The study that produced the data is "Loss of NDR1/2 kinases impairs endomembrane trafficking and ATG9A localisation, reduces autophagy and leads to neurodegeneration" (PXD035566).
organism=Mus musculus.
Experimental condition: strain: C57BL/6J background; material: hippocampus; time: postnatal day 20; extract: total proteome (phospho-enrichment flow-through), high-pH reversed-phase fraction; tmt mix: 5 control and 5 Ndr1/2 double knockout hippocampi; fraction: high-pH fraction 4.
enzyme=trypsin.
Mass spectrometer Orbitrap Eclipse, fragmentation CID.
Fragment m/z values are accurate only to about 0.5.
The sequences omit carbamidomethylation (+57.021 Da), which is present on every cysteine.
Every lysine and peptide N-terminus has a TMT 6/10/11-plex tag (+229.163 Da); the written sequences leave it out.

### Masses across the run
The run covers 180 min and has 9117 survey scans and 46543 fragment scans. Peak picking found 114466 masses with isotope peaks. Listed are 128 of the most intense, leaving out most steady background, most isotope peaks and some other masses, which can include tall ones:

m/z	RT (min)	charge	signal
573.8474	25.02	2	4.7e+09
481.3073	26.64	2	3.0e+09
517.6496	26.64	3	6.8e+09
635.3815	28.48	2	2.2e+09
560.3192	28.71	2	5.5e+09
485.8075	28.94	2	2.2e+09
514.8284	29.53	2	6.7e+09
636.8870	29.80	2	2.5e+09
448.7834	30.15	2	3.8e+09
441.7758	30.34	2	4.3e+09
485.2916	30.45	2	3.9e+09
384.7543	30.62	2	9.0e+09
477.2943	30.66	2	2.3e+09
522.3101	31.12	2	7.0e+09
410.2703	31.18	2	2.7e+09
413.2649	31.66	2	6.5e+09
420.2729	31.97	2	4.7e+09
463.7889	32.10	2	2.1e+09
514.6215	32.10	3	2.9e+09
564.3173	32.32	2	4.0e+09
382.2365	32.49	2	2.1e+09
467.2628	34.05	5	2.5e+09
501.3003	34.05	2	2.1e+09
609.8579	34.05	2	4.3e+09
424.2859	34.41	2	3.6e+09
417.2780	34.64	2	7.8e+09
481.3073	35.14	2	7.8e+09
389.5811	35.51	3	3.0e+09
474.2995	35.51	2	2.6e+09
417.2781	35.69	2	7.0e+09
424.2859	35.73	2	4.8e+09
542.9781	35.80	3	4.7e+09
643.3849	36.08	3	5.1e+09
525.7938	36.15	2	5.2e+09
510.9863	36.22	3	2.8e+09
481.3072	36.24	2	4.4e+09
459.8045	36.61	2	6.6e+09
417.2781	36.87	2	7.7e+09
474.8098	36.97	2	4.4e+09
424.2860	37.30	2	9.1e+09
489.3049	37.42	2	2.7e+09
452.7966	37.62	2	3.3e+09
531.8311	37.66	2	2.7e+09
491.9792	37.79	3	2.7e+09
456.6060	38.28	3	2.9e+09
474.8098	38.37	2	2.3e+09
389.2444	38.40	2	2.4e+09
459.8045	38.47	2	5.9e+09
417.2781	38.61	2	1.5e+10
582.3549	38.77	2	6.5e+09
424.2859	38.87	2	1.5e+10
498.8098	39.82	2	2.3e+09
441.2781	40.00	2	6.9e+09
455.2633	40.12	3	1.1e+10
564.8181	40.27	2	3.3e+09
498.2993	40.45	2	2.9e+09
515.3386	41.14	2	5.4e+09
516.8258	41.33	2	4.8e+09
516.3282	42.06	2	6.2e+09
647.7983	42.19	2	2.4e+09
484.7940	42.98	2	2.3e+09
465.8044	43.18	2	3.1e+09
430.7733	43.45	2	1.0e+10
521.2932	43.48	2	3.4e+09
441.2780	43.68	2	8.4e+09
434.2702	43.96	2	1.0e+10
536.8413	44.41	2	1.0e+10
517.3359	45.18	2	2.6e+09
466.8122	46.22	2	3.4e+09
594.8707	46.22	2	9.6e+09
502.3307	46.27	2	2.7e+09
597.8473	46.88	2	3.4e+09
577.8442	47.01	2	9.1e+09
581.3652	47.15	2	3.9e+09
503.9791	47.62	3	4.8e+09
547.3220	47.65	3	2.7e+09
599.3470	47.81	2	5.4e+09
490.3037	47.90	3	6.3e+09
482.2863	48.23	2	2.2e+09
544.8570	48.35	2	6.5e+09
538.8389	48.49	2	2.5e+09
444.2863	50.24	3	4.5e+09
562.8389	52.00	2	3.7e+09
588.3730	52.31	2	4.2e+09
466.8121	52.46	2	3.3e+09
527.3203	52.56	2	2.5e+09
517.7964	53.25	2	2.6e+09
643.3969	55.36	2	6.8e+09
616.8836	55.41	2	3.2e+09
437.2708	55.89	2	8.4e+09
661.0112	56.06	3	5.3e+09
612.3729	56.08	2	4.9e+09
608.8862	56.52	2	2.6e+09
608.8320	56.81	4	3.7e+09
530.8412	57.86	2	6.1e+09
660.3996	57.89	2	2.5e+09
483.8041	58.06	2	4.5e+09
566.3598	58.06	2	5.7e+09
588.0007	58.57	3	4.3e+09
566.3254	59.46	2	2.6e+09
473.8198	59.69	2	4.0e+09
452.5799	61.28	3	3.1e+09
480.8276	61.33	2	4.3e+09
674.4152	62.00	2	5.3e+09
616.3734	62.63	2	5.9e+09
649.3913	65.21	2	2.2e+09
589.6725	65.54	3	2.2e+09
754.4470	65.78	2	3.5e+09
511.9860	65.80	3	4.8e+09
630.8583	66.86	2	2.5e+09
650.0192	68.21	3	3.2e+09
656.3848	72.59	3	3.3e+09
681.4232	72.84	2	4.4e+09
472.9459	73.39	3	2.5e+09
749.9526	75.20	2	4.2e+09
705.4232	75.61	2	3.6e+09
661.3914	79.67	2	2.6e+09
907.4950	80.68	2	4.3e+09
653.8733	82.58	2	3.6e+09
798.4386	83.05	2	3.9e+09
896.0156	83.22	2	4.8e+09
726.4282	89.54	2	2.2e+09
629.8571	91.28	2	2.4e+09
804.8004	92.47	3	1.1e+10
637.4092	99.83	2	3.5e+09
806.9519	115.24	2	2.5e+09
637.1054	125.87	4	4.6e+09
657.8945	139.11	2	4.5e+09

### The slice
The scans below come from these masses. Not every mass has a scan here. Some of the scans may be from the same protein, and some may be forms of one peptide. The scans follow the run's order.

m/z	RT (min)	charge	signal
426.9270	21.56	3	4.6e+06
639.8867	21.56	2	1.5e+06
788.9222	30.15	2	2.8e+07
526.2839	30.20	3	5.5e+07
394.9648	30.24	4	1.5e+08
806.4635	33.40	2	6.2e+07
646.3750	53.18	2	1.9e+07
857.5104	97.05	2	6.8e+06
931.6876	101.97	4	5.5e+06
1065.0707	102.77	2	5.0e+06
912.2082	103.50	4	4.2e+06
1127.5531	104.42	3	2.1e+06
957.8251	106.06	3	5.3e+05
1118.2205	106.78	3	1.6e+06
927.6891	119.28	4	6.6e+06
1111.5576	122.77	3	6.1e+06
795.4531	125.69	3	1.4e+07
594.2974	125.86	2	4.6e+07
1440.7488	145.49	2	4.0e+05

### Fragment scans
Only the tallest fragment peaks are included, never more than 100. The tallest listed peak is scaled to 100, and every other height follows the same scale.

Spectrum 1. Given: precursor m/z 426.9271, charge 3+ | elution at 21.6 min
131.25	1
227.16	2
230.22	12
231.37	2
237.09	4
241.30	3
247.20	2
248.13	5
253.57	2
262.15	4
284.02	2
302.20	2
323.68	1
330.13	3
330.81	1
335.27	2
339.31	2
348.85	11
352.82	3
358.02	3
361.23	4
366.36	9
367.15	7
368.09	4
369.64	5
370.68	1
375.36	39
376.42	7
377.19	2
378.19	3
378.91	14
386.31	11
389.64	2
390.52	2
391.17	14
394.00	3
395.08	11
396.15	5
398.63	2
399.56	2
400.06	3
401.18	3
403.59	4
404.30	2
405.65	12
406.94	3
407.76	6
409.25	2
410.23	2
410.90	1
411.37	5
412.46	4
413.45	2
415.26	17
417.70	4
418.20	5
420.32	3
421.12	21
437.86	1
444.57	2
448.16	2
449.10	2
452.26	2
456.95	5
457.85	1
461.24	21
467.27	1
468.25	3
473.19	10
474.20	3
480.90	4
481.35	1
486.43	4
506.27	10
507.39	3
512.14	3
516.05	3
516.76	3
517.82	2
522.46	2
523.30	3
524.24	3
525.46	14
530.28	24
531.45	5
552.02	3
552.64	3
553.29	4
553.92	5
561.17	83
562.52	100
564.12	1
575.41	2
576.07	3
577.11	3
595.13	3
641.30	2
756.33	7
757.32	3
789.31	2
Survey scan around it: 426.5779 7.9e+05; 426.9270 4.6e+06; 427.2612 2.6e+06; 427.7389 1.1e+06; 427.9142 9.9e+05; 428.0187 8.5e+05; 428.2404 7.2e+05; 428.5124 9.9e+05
Ions assigned: 330.13: y4^2, 366.36: b4-18^2, 375.36: b4^2, 378.91: y5^2, 421.12: p-18^3, 473.19: y2, 474.20: y2 isotope, 506.27: b2-17, 507.39: b2-17 isotope, 523.30: b2, 530.28: y3, 531.45: y3 isotope, 756.33: y5, 757.32: y5 isotope
Sequence: HRPEGPK [99%]
Protein: Muscarinic acetylcholine receptor M4 (Chrm4, P32211)

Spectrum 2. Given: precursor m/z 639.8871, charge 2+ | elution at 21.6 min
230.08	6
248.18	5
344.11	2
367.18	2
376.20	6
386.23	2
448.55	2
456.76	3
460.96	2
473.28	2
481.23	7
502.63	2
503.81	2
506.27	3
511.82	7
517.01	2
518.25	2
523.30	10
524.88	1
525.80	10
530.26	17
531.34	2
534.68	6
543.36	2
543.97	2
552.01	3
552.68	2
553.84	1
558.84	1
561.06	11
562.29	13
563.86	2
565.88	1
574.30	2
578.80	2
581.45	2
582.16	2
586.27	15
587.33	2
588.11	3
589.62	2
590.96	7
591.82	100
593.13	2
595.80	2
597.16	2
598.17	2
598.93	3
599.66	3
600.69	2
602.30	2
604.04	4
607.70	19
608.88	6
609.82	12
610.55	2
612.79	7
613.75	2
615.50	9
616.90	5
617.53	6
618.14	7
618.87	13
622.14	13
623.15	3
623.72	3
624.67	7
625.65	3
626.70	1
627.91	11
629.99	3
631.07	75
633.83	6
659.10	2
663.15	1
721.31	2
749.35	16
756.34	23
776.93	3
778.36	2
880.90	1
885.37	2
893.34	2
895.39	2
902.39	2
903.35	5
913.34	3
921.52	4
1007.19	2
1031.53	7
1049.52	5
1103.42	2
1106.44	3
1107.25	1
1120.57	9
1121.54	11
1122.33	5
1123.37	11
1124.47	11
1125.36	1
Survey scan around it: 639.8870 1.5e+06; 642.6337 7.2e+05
The same neutral mass as scan 1, in a different charge state and at about the same time. The peaks in common include that scan's b2, y2, y3 and y5.
Ions assigned: 367.18: b1, 376.20: y1, 473.28: y2, 506.27: b2-17, 523.30: b2, 530.26: y3, 531.34: y3 isotope, 631.07: p-18^2, 749.35: b4, 756.34: y5, 895.39: y6-17, 903.35: b6
Sequence: HRPEGPK [98%]
Protein: Muscarinic acetylcholine receptor M4 (Chrm4, P32211)

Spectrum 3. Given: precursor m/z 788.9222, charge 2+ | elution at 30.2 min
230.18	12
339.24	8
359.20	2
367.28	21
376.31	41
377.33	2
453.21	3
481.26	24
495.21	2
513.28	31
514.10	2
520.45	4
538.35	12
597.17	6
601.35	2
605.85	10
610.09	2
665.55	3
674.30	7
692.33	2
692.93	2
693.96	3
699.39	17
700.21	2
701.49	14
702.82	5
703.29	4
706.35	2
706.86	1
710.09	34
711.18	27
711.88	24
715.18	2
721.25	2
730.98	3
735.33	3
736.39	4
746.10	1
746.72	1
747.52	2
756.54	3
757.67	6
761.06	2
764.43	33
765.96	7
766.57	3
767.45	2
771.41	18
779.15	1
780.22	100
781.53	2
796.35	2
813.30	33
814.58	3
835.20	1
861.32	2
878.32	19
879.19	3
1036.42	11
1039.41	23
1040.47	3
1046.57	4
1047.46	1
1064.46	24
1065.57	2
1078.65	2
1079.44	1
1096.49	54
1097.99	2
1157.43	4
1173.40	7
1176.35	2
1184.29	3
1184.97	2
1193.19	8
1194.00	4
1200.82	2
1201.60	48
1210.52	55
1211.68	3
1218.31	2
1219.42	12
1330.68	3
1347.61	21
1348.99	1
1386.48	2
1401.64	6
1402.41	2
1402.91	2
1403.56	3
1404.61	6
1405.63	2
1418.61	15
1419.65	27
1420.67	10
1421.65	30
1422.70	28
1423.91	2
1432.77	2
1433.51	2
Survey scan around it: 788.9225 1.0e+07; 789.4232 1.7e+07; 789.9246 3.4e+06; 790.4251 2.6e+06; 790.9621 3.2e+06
Ions assigned: 339.24: a1, 367.28: b1, 376.31: y1, 377.33: y1 isotope, 453.21: a2, 481.26: b2, 495.21: y2-18, 513.28: y2, 514.10: y2 isotope, 538.35: b3, 605.85: y8^2, 699.39: y3, 700.21: y3 isotope, 736.39: a5, 764.43: b5, 780.22: p-18^2, 796.35: y4-17, 813.30: y4, 878.32: b6, 879.19: b6 isotope, 1036.42: a7, 1039.41: y6, 1040.47: y6 isotope, 1046.57: b7-18, 1064.46: b7, 1065.57: b7 isotope, 1096.49: y7, 1201.60: b8, 1210.52: y8, 1211.68: y8 isotope
Sequence: HNGPENWHK [99%]
Protein: Carbonic anhydrase 2 (Ca2, P00920)

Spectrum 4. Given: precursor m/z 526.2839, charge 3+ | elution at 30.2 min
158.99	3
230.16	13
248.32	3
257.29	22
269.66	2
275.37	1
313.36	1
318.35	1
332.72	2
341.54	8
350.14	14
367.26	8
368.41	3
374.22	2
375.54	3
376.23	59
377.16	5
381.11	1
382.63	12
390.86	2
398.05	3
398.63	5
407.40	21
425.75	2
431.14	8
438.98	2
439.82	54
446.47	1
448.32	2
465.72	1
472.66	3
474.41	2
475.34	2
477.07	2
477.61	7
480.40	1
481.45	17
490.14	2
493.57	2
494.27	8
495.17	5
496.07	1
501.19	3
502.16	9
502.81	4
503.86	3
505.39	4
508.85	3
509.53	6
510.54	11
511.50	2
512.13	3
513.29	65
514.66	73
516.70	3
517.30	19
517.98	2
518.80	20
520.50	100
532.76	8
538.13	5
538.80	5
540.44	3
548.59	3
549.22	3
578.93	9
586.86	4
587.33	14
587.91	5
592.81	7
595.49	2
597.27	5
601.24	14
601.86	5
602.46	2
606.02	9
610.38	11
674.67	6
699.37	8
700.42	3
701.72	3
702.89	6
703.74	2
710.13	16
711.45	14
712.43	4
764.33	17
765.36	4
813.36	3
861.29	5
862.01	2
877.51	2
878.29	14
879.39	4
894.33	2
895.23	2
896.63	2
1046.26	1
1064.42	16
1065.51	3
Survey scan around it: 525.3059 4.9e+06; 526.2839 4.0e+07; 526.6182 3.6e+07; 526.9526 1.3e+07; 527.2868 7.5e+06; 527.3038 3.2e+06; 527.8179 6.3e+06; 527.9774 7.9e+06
The same neutral mass as scan 3, in a different charge state and at about the same time. Shared peaks include that scan's b5, b6, b7, y1, y2, y3, y4 and y8^2.
Ions assigned: 158.99: immonium W, 257.29: y2^2, 350.14: y3^2, 367.26: b1, 368.41: b1 isotope, 376.23: y1, 377.16: y1 isotope, 382.63: b5^2, 407.40: y4^2, 431.14: b6-17^2 or b6-18^2, 439.82: b6^2, 513.29: y2, 532.76: b7^2, 601.24: b8^2, 606.02: y8^2, 699.37: y3, 700.42: y3 isotope, 764.33: b5, 765.36: b5 isotope, 813.36: y4, 878.29: b6, 879.39: b6 isotope, 1064.42: b7, 1065.51: b7 isotope
Sequence: HNGPENWHK [99%]
Protein: Carbonic anhydrase 2 (Ca2, P00920)

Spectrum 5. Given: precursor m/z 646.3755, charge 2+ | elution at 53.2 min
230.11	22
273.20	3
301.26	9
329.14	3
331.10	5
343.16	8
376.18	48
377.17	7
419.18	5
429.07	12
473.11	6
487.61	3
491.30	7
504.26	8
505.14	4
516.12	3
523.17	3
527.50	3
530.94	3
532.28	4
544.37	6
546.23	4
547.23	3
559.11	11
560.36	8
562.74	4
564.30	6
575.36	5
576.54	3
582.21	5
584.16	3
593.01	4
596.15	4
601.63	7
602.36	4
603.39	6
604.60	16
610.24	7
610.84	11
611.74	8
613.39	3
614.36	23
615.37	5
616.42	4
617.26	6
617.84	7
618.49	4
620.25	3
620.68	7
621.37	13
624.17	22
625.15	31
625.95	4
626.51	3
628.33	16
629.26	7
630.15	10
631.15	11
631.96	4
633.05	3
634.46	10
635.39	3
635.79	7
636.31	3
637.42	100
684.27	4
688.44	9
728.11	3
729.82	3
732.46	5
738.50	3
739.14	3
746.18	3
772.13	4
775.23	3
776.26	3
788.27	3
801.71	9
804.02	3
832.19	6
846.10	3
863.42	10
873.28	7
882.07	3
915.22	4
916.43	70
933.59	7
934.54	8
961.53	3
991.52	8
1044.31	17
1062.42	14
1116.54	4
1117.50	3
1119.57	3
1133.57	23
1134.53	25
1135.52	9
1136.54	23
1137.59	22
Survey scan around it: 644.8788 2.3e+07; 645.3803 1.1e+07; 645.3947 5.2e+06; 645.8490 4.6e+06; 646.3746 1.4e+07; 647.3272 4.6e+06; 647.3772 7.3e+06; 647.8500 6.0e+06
Ions assigned: 273.20: a1, 301.26: b1, 376.18: y1, 377.17: y1 isotope, 429.07: b2, 491.30: y2, 532.28: a3, 560.36: b3, 637.42: p-18^2, 688.44: b4, 732.46: y4, 863.42: y5, 916.43: b6, 991.52: y6
Sequence: AQMQIDK [99%]
Protein: UPF0606 protein KIAA1549 (Kiaa1549, Q68FD9)

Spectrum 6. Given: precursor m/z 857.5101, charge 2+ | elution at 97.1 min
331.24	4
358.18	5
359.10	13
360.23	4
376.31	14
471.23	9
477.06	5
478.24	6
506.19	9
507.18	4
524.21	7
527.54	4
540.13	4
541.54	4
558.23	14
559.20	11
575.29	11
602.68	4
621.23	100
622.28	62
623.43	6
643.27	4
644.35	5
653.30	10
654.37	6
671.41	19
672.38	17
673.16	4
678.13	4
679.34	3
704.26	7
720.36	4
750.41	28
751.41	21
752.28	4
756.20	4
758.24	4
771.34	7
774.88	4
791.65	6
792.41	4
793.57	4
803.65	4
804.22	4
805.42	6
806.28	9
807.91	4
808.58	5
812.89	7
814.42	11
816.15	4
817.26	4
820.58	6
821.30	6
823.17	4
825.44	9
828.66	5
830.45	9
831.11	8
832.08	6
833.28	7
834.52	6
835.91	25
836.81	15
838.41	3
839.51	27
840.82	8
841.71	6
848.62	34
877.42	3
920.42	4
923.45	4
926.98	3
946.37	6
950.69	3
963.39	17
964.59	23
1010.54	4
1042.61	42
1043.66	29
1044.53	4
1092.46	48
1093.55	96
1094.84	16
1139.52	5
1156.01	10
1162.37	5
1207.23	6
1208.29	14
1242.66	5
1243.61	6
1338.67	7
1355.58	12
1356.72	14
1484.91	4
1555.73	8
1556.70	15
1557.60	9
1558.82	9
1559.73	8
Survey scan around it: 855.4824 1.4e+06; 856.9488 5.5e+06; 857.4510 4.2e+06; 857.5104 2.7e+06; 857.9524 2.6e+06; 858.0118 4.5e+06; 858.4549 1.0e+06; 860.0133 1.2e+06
Ions assigned: 359.10: y1-17, 360.23: y1-17 isotope, 376.31: y1, 471.23: b2, 558.23: b3, 575.29: y3, 653.30: b4-18, 671.41: b4, 704.26: y4, 750.41: b5-18, 833.28: y5, 848.62: p-18^2, 946.37: y6, 1010.54: b7, 1243.61: y9, 1356.72: y10
Sequence: QLSLPLQ[Deamidated]EAQK [95%]
Protein: AP-2 complex subunit alpha-1 (Ap2a1, P17426)

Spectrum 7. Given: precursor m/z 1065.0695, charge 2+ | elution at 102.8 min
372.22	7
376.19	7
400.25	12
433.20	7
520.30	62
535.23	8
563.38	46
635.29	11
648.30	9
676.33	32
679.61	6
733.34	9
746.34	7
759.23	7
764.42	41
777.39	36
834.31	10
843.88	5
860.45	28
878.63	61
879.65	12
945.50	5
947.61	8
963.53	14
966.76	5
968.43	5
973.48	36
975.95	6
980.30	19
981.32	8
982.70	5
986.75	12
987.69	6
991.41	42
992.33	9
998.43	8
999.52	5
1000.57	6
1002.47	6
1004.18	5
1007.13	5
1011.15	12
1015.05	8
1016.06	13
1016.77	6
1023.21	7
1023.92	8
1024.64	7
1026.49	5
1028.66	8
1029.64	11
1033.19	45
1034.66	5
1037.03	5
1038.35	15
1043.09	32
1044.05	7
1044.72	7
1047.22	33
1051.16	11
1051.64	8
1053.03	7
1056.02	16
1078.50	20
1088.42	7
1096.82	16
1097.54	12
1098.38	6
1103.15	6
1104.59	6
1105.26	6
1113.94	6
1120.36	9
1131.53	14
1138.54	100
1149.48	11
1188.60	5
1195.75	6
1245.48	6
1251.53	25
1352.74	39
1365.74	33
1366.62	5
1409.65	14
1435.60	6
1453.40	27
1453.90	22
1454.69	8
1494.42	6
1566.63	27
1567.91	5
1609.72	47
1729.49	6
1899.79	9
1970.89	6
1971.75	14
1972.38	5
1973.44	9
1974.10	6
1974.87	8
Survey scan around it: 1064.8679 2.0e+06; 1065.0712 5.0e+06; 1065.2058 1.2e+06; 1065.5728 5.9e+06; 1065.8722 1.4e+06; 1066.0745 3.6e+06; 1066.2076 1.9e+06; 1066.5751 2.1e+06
Ions assigned: 372.22: a2, 376.19: y1, 400.25: b2, 433.20: y2, 520.30: y3, 535.23: a3, 563.38: b3, 635.29: y4, 648.30: a4, 676.33: b4, 746.34: y5-18, 759.23: b5-18, 764.42: y5, 777.39: b5, 860.45: b6-18, 878.63: b6, 879.65: b6 isotope, 963.53: a7, 973.48: b7-18, 980.30: y7, 981.32: y7 isotope, 991.41: b7, 992.33: b7 isotope, 1051.64: y8, 1056.02: p-18^2, 1078.50: b8, 1120.36: y9-18, 1131.53: b9-18, 1138.54: y9, 1149.48: b9, 1251.53: y10, 1352.74: y11, 1365.74: b11, 1366.62: b11 isotope, 1435.60: y12-18, 1453.40: y12, 1566.63: y13, 1609.72: b13
Sequence: GLYLTTISATDEDSGK [99%]
Protein: Protocadherin 9 (Pcdh9, F8VPK8)

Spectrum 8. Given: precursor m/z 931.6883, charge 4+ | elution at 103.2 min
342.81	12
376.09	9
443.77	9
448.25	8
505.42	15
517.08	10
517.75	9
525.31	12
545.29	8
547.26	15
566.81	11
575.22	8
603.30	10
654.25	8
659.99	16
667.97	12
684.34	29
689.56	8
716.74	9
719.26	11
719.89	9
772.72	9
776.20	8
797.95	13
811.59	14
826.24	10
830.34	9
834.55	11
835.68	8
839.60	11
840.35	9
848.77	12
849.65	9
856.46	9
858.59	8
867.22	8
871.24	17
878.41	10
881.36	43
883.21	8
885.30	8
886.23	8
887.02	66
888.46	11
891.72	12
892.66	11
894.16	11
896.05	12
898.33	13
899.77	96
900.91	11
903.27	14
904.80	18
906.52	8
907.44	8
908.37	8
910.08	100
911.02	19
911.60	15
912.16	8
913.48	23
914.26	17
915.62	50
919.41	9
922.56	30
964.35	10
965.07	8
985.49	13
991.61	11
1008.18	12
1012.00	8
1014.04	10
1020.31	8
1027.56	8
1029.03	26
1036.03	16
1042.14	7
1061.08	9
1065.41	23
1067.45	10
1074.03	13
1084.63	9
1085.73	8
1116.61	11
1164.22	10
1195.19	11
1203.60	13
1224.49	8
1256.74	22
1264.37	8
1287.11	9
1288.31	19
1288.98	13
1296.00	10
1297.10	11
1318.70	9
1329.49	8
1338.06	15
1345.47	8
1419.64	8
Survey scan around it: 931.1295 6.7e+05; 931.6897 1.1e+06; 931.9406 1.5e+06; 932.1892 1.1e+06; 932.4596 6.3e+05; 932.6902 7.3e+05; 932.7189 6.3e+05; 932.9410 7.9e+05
Ions assigned: 342.81: b4^2, 376.09: y1, 448.25: b2, 505.42: y2, 547.26: b3, 566.81: b7^2, 654.25: y9^2, 659.99: b9^2, 684.34: b4, 689.56: y4, 834.55: b12^2, 907.44: y6, 964.35: y15^2, 1029.03: y16^2, 1065.41: b16^2, 1203.60: y19^2, 1287.11: b20^2, 1318.70: b9
Sequence: AFVHWYVGEGM[Dioxidation]EEGEFSEAREDM[Oxidation]AALEK [85%]
Protein: Tubulin alpha-1A chain (Tuba1a, P68369) (or a close relative)

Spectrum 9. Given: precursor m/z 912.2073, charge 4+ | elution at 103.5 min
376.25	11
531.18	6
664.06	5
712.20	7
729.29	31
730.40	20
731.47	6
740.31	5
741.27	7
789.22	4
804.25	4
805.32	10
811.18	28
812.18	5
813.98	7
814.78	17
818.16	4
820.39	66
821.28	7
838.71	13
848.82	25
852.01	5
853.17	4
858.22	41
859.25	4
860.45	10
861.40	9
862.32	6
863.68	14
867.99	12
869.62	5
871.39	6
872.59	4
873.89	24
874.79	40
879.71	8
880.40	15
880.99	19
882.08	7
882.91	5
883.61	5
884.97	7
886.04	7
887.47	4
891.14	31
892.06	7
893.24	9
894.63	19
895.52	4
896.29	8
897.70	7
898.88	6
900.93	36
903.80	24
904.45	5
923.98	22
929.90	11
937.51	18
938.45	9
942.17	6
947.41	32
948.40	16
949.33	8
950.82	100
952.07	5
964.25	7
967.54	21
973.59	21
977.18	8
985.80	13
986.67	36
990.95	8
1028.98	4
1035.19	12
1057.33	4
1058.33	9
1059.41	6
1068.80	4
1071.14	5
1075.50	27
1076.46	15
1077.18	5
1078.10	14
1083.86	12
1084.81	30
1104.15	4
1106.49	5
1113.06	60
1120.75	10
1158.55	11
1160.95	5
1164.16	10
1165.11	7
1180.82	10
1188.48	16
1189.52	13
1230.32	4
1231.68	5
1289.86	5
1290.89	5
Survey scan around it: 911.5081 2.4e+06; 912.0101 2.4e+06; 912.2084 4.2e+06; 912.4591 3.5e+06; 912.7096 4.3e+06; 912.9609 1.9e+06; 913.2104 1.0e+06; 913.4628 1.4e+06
Ions assigned: 531.18: b3, 729.29: y6, 820.39: b21^3, 838.71: y15^2, 858.22: b22^3, 860.45: y7, 873.89: y16^2, 893.24: b14^2, 937.51: b7, 938.45: b7 isotope, 947.41: y8, 948.40: y8 isotope, 950.82: b15^2, 977.18: b16-18^2, 1075.50: y9, 1076.46: y9 isotope, 1083.86: b18^2, 1113.06: b19^2, 1188.48: y10, 1189.52: y10 isotope
Sequence: TLSFGSDLNYATREDAPVGPHLQSMPSEQIR [99%]
Protein: Eukaryotic translation initiation factor 3 subunit A (Eif3a, P23116)

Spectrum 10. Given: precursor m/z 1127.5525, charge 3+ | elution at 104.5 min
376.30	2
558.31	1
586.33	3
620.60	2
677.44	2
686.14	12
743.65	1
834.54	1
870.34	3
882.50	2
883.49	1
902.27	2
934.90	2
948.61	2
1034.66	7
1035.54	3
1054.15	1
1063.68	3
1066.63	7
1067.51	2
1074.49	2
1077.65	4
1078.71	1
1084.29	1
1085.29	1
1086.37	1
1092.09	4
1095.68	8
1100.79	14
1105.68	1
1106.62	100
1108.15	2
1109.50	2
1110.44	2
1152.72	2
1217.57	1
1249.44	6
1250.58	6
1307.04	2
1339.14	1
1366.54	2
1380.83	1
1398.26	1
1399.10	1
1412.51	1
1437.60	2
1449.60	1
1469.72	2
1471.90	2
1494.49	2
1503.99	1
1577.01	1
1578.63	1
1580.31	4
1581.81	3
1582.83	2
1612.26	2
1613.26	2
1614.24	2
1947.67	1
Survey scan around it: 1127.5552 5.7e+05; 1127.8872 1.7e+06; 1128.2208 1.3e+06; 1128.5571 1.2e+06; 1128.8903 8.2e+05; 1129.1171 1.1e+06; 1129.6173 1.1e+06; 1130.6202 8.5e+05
Ions assigned: 586.33: y3, 686.14: y9^2, 882.50: y6, 883.49: y6 isotope, 1066.63: y16^2, 1077.65: b7, 1078.71: b7 isotope, 1106.62: a8, 1249.44: b9
Sequence: TLNFNEEGDAEEAM[Oxidation]VDNW[Dioxidation]RPAQPLK [35%]
Protein: Carbonic anhydrase 2 (Ca2, P00920), if the peptide is right

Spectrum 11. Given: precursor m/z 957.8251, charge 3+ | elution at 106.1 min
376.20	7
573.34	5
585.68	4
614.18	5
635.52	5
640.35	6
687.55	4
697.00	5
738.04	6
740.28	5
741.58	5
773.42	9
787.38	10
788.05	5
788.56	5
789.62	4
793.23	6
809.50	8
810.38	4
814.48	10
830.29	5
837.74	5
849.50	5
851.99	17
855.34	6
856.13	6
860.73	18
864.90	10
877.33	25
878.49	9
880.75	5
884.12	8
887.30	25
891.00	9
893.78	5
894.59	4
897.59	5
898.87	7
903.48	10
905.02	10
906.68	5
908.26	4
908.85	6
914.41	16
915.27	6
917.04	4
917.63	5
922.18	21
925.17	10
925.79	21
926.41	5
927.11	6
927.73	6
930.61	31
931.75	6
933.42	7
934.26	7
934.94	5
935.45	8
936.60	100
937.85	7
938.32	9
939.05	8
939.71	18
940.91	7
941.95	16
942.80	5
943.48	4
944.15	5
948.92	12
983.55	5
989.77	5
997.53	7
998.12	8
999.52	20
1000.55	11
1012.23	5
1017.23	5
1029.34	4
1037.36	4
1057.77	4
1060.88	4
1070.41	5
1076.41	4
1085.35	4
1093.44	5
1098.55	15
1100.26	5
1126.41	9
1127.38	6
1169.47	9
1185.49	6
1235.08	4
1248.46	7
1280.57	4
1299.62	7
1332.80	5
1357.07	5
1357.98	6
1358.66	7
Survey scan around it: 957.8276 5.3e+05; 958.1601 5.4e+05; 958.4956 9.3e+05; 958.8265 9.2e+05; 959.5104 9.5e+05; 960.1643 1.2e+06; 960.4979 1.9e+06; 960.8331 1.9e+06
Ions assigned: 573.34: y5, 814.48: y8, 851.99: b12^2, 877.33: b6, 878.49: b6 isotope, 887.30: b13^2, 936.60: b14^2, 998.12: y18^2, 999.52: y10, 1000.55: y10 isotope, 1098.55: y11, 1169.47: y12, 1332.80: y13
Sequence: VGQILHPEECM[Oxidation]YAVGQGALAVEVR [99%]
Protein: Porphobilinogen deaminase (Hmbs, P22907)

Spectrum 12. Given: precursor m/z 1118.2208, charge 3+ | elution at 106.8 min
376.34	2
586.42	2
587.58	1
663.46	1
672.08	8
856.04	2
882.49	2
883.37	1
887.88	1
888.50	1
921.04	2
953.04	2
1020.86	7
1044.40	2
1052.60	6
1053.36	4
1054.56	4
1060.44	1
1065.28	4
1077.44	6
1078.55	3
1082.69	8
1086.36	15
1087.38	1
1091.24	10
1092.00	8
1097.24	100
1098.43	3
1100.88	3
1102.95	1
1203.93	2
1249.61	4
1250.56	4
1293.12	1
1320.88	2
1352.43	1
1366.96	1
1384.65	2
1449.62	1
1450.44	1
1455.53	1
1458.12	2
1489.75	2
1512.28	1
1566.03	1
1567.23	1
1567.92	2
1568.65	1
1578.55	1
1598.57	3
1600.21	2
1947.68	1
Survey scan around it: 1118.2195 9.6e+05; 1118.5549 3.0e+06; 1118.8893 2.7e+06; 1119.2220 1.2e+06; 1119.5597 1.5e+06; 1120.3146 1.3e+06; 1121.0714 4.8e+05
Ions assigned: 672.08: y9^2, 882.49: y6, 883.37: y6 isotope, 1052.60: y16^2, 1077.44: b7, 1078.55: b7 isotope, 1100.88: y17-18^2, 1249.61: b9, 1250.56: b9 isotope
Sequence: TLNFNEEGDAEEAM[Oxidation]VDNW[Trp->Kynurenin]RPAQPLK [35%]
Protein: Carbonic anhydrase 2 (Ca2, P00920), if the peptide is right

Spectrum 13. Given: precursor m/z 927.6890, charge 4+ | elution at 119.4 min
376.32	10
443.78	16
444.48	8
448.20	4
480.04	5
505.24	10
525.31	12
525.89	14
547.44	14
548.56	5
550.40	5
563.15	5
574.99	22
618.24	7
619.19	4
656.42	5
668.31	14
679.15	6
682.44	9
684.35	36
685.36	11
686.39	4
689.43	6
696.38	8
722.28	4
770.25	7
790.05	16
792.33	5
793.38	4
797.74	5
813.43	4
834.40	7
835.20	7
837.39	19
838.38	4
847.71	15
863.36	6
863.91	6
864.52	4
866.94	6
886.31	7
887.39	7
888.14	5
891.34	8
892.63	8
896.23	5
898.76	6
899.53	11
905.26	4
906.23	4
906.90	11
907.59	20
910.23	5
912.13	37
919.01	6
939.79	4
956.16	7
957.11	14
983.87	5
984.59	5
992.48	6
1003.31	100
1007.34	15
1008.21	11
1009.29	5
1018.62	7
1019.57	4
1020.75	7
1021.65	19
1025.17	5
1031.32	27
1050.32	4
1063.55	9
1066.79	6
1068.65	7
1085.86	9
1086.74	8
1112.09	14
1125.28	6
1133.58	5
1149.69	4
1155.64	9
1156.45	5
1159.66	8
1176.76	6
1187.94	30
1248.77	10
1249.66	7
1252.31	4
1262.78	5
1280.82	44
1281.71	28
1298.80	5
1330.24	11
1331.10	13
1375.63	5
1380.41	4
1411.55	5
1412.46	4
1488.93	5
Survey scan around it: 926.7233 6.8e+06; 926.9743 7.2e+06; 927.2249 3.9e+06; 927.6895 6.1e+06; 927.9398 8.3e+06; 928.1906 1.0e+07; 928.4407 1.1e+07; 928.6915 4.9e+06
Compared with scan 8, the neutral mass is about 16.00 Da lighter. Shared peaks include that scan's b2, b3, b4, y1, y2 and y4. Moved by the same mass: scan 8's y6 to 891.34.
Ions assigned: 376.32: y1, 443.78: b5^2, 448.20: b2, 505.24: y2, 525.31: b6^2, 547.44: b3, 548.56: b3 isotope, 574.99: b7^2, 668.31: b9^2, 684.35: b4, 685.36: b4 isotope, 689.43: y4, 790.05: y12^2, 891.34: y6, 1007.34: b24^3, 1085.86: y17^2, 1187.94: y19^2, 1252.31: y20^2, 1280.82: y21^2, 1330.24: y22^2
Sequence: AFVHW[Oxidation]YVGEGM[Oxidation]EEGEFSEAREDMAALEK [65%]; else AFVHW[Oxidation]YVGEGMEEGEFSEAREDM[Oxidation]AALEK [10%]
Protein: Tubulin alpha-1A chain (Tuba1a, P68369) (or a close relative), if the peptide is right

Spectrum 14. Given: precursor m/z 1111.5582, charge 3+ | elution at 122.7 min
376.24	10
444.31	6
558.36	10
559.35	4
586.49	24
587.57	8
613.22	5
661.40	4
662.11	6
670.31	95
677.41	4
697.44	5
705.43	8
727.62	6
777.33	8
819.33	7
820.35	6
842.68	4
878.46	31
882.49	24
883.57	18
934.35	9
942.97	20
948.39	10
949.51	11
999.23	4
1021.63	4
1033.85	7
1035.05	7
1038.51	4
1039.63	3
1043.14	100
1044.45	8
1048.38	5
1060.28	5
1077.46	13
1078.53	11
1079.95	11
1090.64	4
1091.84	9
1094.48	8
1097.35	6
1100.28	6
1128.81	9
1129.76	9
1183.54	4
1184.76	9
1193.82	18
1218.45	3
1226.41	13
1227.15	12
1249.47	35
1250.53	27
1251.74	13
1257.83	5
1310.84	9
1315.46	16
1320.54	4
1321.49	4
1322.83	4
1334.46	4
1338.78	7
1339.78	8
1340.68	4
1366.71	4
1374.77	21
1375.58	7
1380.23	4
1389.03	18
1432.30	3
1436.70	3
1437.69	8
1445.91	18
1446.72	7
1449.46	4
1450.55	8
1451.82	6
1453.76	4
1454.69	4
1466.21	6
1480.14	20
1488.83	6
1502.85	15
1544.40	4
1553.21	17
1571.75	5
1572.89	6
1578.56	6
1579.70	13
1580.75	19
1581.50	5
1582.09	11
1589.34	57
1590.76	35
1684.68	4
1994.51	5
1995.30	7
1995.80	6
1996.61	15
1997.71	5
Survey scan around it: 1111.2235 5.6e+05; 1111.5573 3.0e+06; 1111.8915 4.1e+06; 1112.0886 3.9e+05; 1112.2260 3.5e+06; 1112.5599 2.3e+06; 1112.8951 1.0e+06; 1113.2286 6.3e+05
Ions assigned: 376.24: y1, 444.31: b2, 558.36: b3, 559.35: b3 isotope, 586.49: y3, 587.57: y3 isotope, 670.31: y9^2, 677.41: a4, 697.44: y4-17, 705.43: b4, 819.33: b5, 842.68: y12^2, 878.46: y13^2, 882.49: y6, 942.97: y14^2, 948.39: b6, 1021.63: y7-17, 1038.51: y7, 1077.46: b7, 1100.28: y17^2, 1128.81: y18^2, 1226.41: b19^2, 1249.47: b9, 1250.53: b9 isotope, 1257.83: y20^2, 1320.54: b10, 1321.49: b10 isotope, 1338.78: y9, 1449.46: b11, 1453.76: y10, 1454.69: y10 isotope, 1578.56: b12
Sequence: TLNFNEEGDAEEAMVDNWRPAQPLK [99%]
Protein: Carbonic anhydrase 2 (Ca2, P00920)

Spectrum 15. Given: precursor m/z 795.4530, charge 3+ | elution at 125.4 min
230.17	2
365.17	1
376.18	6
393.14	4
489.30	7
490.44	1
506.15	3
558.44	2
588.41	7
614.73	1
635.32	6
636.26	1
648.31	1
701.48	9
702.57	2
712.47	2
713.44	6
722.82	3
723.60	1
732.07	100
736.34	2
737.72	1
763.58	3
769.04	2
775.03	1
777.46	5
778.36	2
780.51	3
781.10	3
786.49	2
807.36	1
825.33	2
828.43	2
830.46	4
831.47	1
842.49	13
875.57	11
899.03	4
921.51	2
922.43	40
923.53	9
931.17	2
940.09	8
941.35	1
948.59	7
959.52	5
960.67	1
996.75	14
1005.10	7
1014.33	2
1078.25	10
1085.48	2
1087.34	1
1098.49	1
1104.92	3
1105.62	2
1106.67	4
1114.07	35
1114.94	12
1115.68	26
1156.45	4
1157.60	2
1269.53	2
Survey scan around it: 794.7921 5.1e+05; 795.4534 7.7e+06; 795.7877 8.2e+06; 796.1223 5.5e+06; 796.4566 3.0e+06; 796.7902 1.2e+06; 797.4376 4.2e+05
Ions assigned: 376.18: y1, 393.14: b1, 489.30: y2, 490.44: y2 isotope, 506.15: b2, 558.44: y7^2, 588.41: y3, 635.32: b3, 636.26: b3 isotope, 701.48: y4, 702.57: y4 isotope, 713.44: b10^2, 732.07: y10^2, 736.34: b4, 769.04: b11-18^2, 780.51: y11-18^2, 830.46: y5, 831.47: y5 isotope, 842.49: b12^2, 875.57: y13^2, 899.03: b13^2, 922.43: b6, 923.53: b6 isotope, 948.59: b14^2, 959.52: y6, 960.67: y6 isotope, 996.75: y15^2, 1005.10: b15^2, 1085.48: b7, 1115.68: y7, 1156.45: b8, 1157.60: b8 isotope
Sequence: YLETADYAIREEIVLK [99%]
Protein: AP-2 complex subunit alpha-1 (Ap2a1, P17426)

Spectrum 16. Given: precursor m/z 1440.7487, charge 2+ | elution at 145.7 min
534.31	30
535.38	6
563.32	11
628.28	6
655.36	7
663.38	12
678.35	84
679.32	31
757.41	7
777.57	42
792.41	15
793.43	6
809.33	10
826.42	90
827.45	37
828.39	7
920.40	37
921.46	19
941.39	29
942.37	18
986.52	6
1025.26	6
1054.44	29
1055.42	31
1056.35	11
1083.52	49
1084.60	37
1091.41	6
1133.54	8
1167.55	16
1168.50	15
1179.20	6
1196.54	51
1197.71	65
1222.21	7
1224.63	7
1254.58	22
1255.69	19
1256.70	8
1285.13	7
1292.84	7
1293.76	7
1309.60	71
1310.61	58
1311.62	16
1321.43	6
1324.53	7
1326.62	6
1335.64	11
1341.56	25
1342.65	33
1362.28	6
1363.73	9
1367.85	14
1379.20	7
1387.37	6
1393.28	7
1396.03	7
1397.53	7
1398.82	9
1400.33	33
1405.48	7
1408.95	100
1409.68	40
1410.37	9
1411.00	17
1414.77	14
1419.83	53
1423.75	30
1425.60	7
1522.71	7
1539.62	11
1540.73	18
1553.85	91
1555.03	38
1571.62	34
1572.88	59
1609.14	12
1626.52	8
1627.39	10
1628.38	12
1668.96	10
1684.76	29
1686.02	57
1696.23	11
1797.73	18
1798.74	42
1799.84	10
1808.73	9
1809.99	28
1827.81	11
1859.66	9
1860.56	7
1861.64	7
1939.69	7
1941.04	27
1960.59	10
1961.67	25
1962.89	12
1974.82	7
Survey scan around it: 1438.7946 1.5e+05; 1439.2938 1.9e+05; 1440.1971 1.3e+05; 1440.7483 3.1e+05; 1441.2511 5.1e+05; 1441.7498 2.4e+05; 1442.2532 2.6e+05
Ions assigned: 534.31: y3, 563.32: b3, 663.38: y4, 678.35: b4, 679.32: b4 isotope, 792.41: b5, 793.43: b5 isotope, 809.33: y5-17, 826.42: y5, 827.45: y5 isotope, 920.40: b6, 921.46: b6 isotope, 941.39: y6, 942.37: y6 isotope, 1054.44: y7, 1083.52: b7, 1084.60: b7 isotope, 1167.55: y8, 1196.54: b8, 1254.58: y9, 1255.69: y9 isotope, 1309.60: b9, 1310.61: b9 isotope, 1341.56: y10, 1425.60: y11-17, 1522.71: b11-17, 1539.62: b11, 1571.62: y12, 1684.76: y13
Sequence: AVYDNQYLLETSSLLDYEGTK [99%]
Protein: Protocadherin 9 (Pcdh9, F8VPK8)

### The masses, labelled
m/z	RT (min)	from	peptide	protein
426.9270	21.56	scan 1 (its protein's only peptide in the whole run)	HRPEGPK	Chrm4 (rests on one peptide)
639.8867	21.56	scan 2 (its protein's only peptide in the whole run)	HRPEGPK	Chrm4 (rests on one peptide)
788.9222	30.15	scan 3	HNGPENWHK	Ca2
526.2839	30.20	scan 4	HNGPENWHK	Ca2
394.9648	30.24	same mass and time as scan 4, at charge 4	HNGPENWHK	Ca2
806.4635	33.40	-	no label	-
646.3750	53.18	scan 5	AQMQIDK	Kiaa1549
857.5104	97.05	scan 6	QLSLPLQ[Deamidated]EAQK	Ap2a1
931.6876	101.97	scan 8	AFVHWYVGEGM[Dioxidation]EEGEFSEAREDM[Oxidation]AALEK	Tuba1a (or a close relative)
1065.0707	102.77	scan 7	GLYLTTISATDEDSGK	Pcdh9
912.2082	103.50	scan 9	TLSFGSDLNYATREDAPVGPHLQSMPSEQIR	Eif3a
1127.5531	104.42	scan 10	TLNFNEEGDAEEAM[Oxidation]VDNW[Dioxidation]RPAQPLK (only a guess)	Ca2, if the peptide is right
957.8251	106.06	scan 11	VGQILHPEECM[Oxidation]YAVGQGALAVEVR	Hmbs
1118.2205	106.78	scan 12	TLNFNEEGDAEEAM[Oxidation]VDNW[Trp->Kynurenin]RPAQPLK (only a guess)	Ca2, if the peptide is right
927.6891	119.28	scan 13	AFVHW[Oxidation]YVGEGM[Oxidation]EEGEFSEAREDMAALEK (uncertain)	Tuba1a (or a close relative), if the peptide is right
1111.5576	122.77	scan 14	TLNFNEEGDAEEAMVDNWRPAQPLK	Ca2
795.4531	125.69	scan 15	YLETADYAIREEIVLK	Ap2a1
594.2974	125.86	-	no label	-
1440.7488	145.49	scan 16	AVYDNQYLLETSSLLDYEGTK	Pcdh9

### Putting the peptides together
- Scans 3, 4 and 14: 2 peptides of Carbonic anhydrase 2 (Ca2, P00920). These scans cover residues 10-18 and 227-251 of its 260 residues. Scans 10 and 12 may belong here too.
- Scans 6 and 15: 2 peptides of AP-2 complex subunit alpha-1 (Ap2a1, P17426). These scans cover residues 412-427 and 881-891 of its 977 residues.
- Scans 7 and 16: 2 peptides of Protocadherin 9 (Pcdh9, F8VPK8). These scans cover residues 413-433 and 485-500 of its 1237 residues.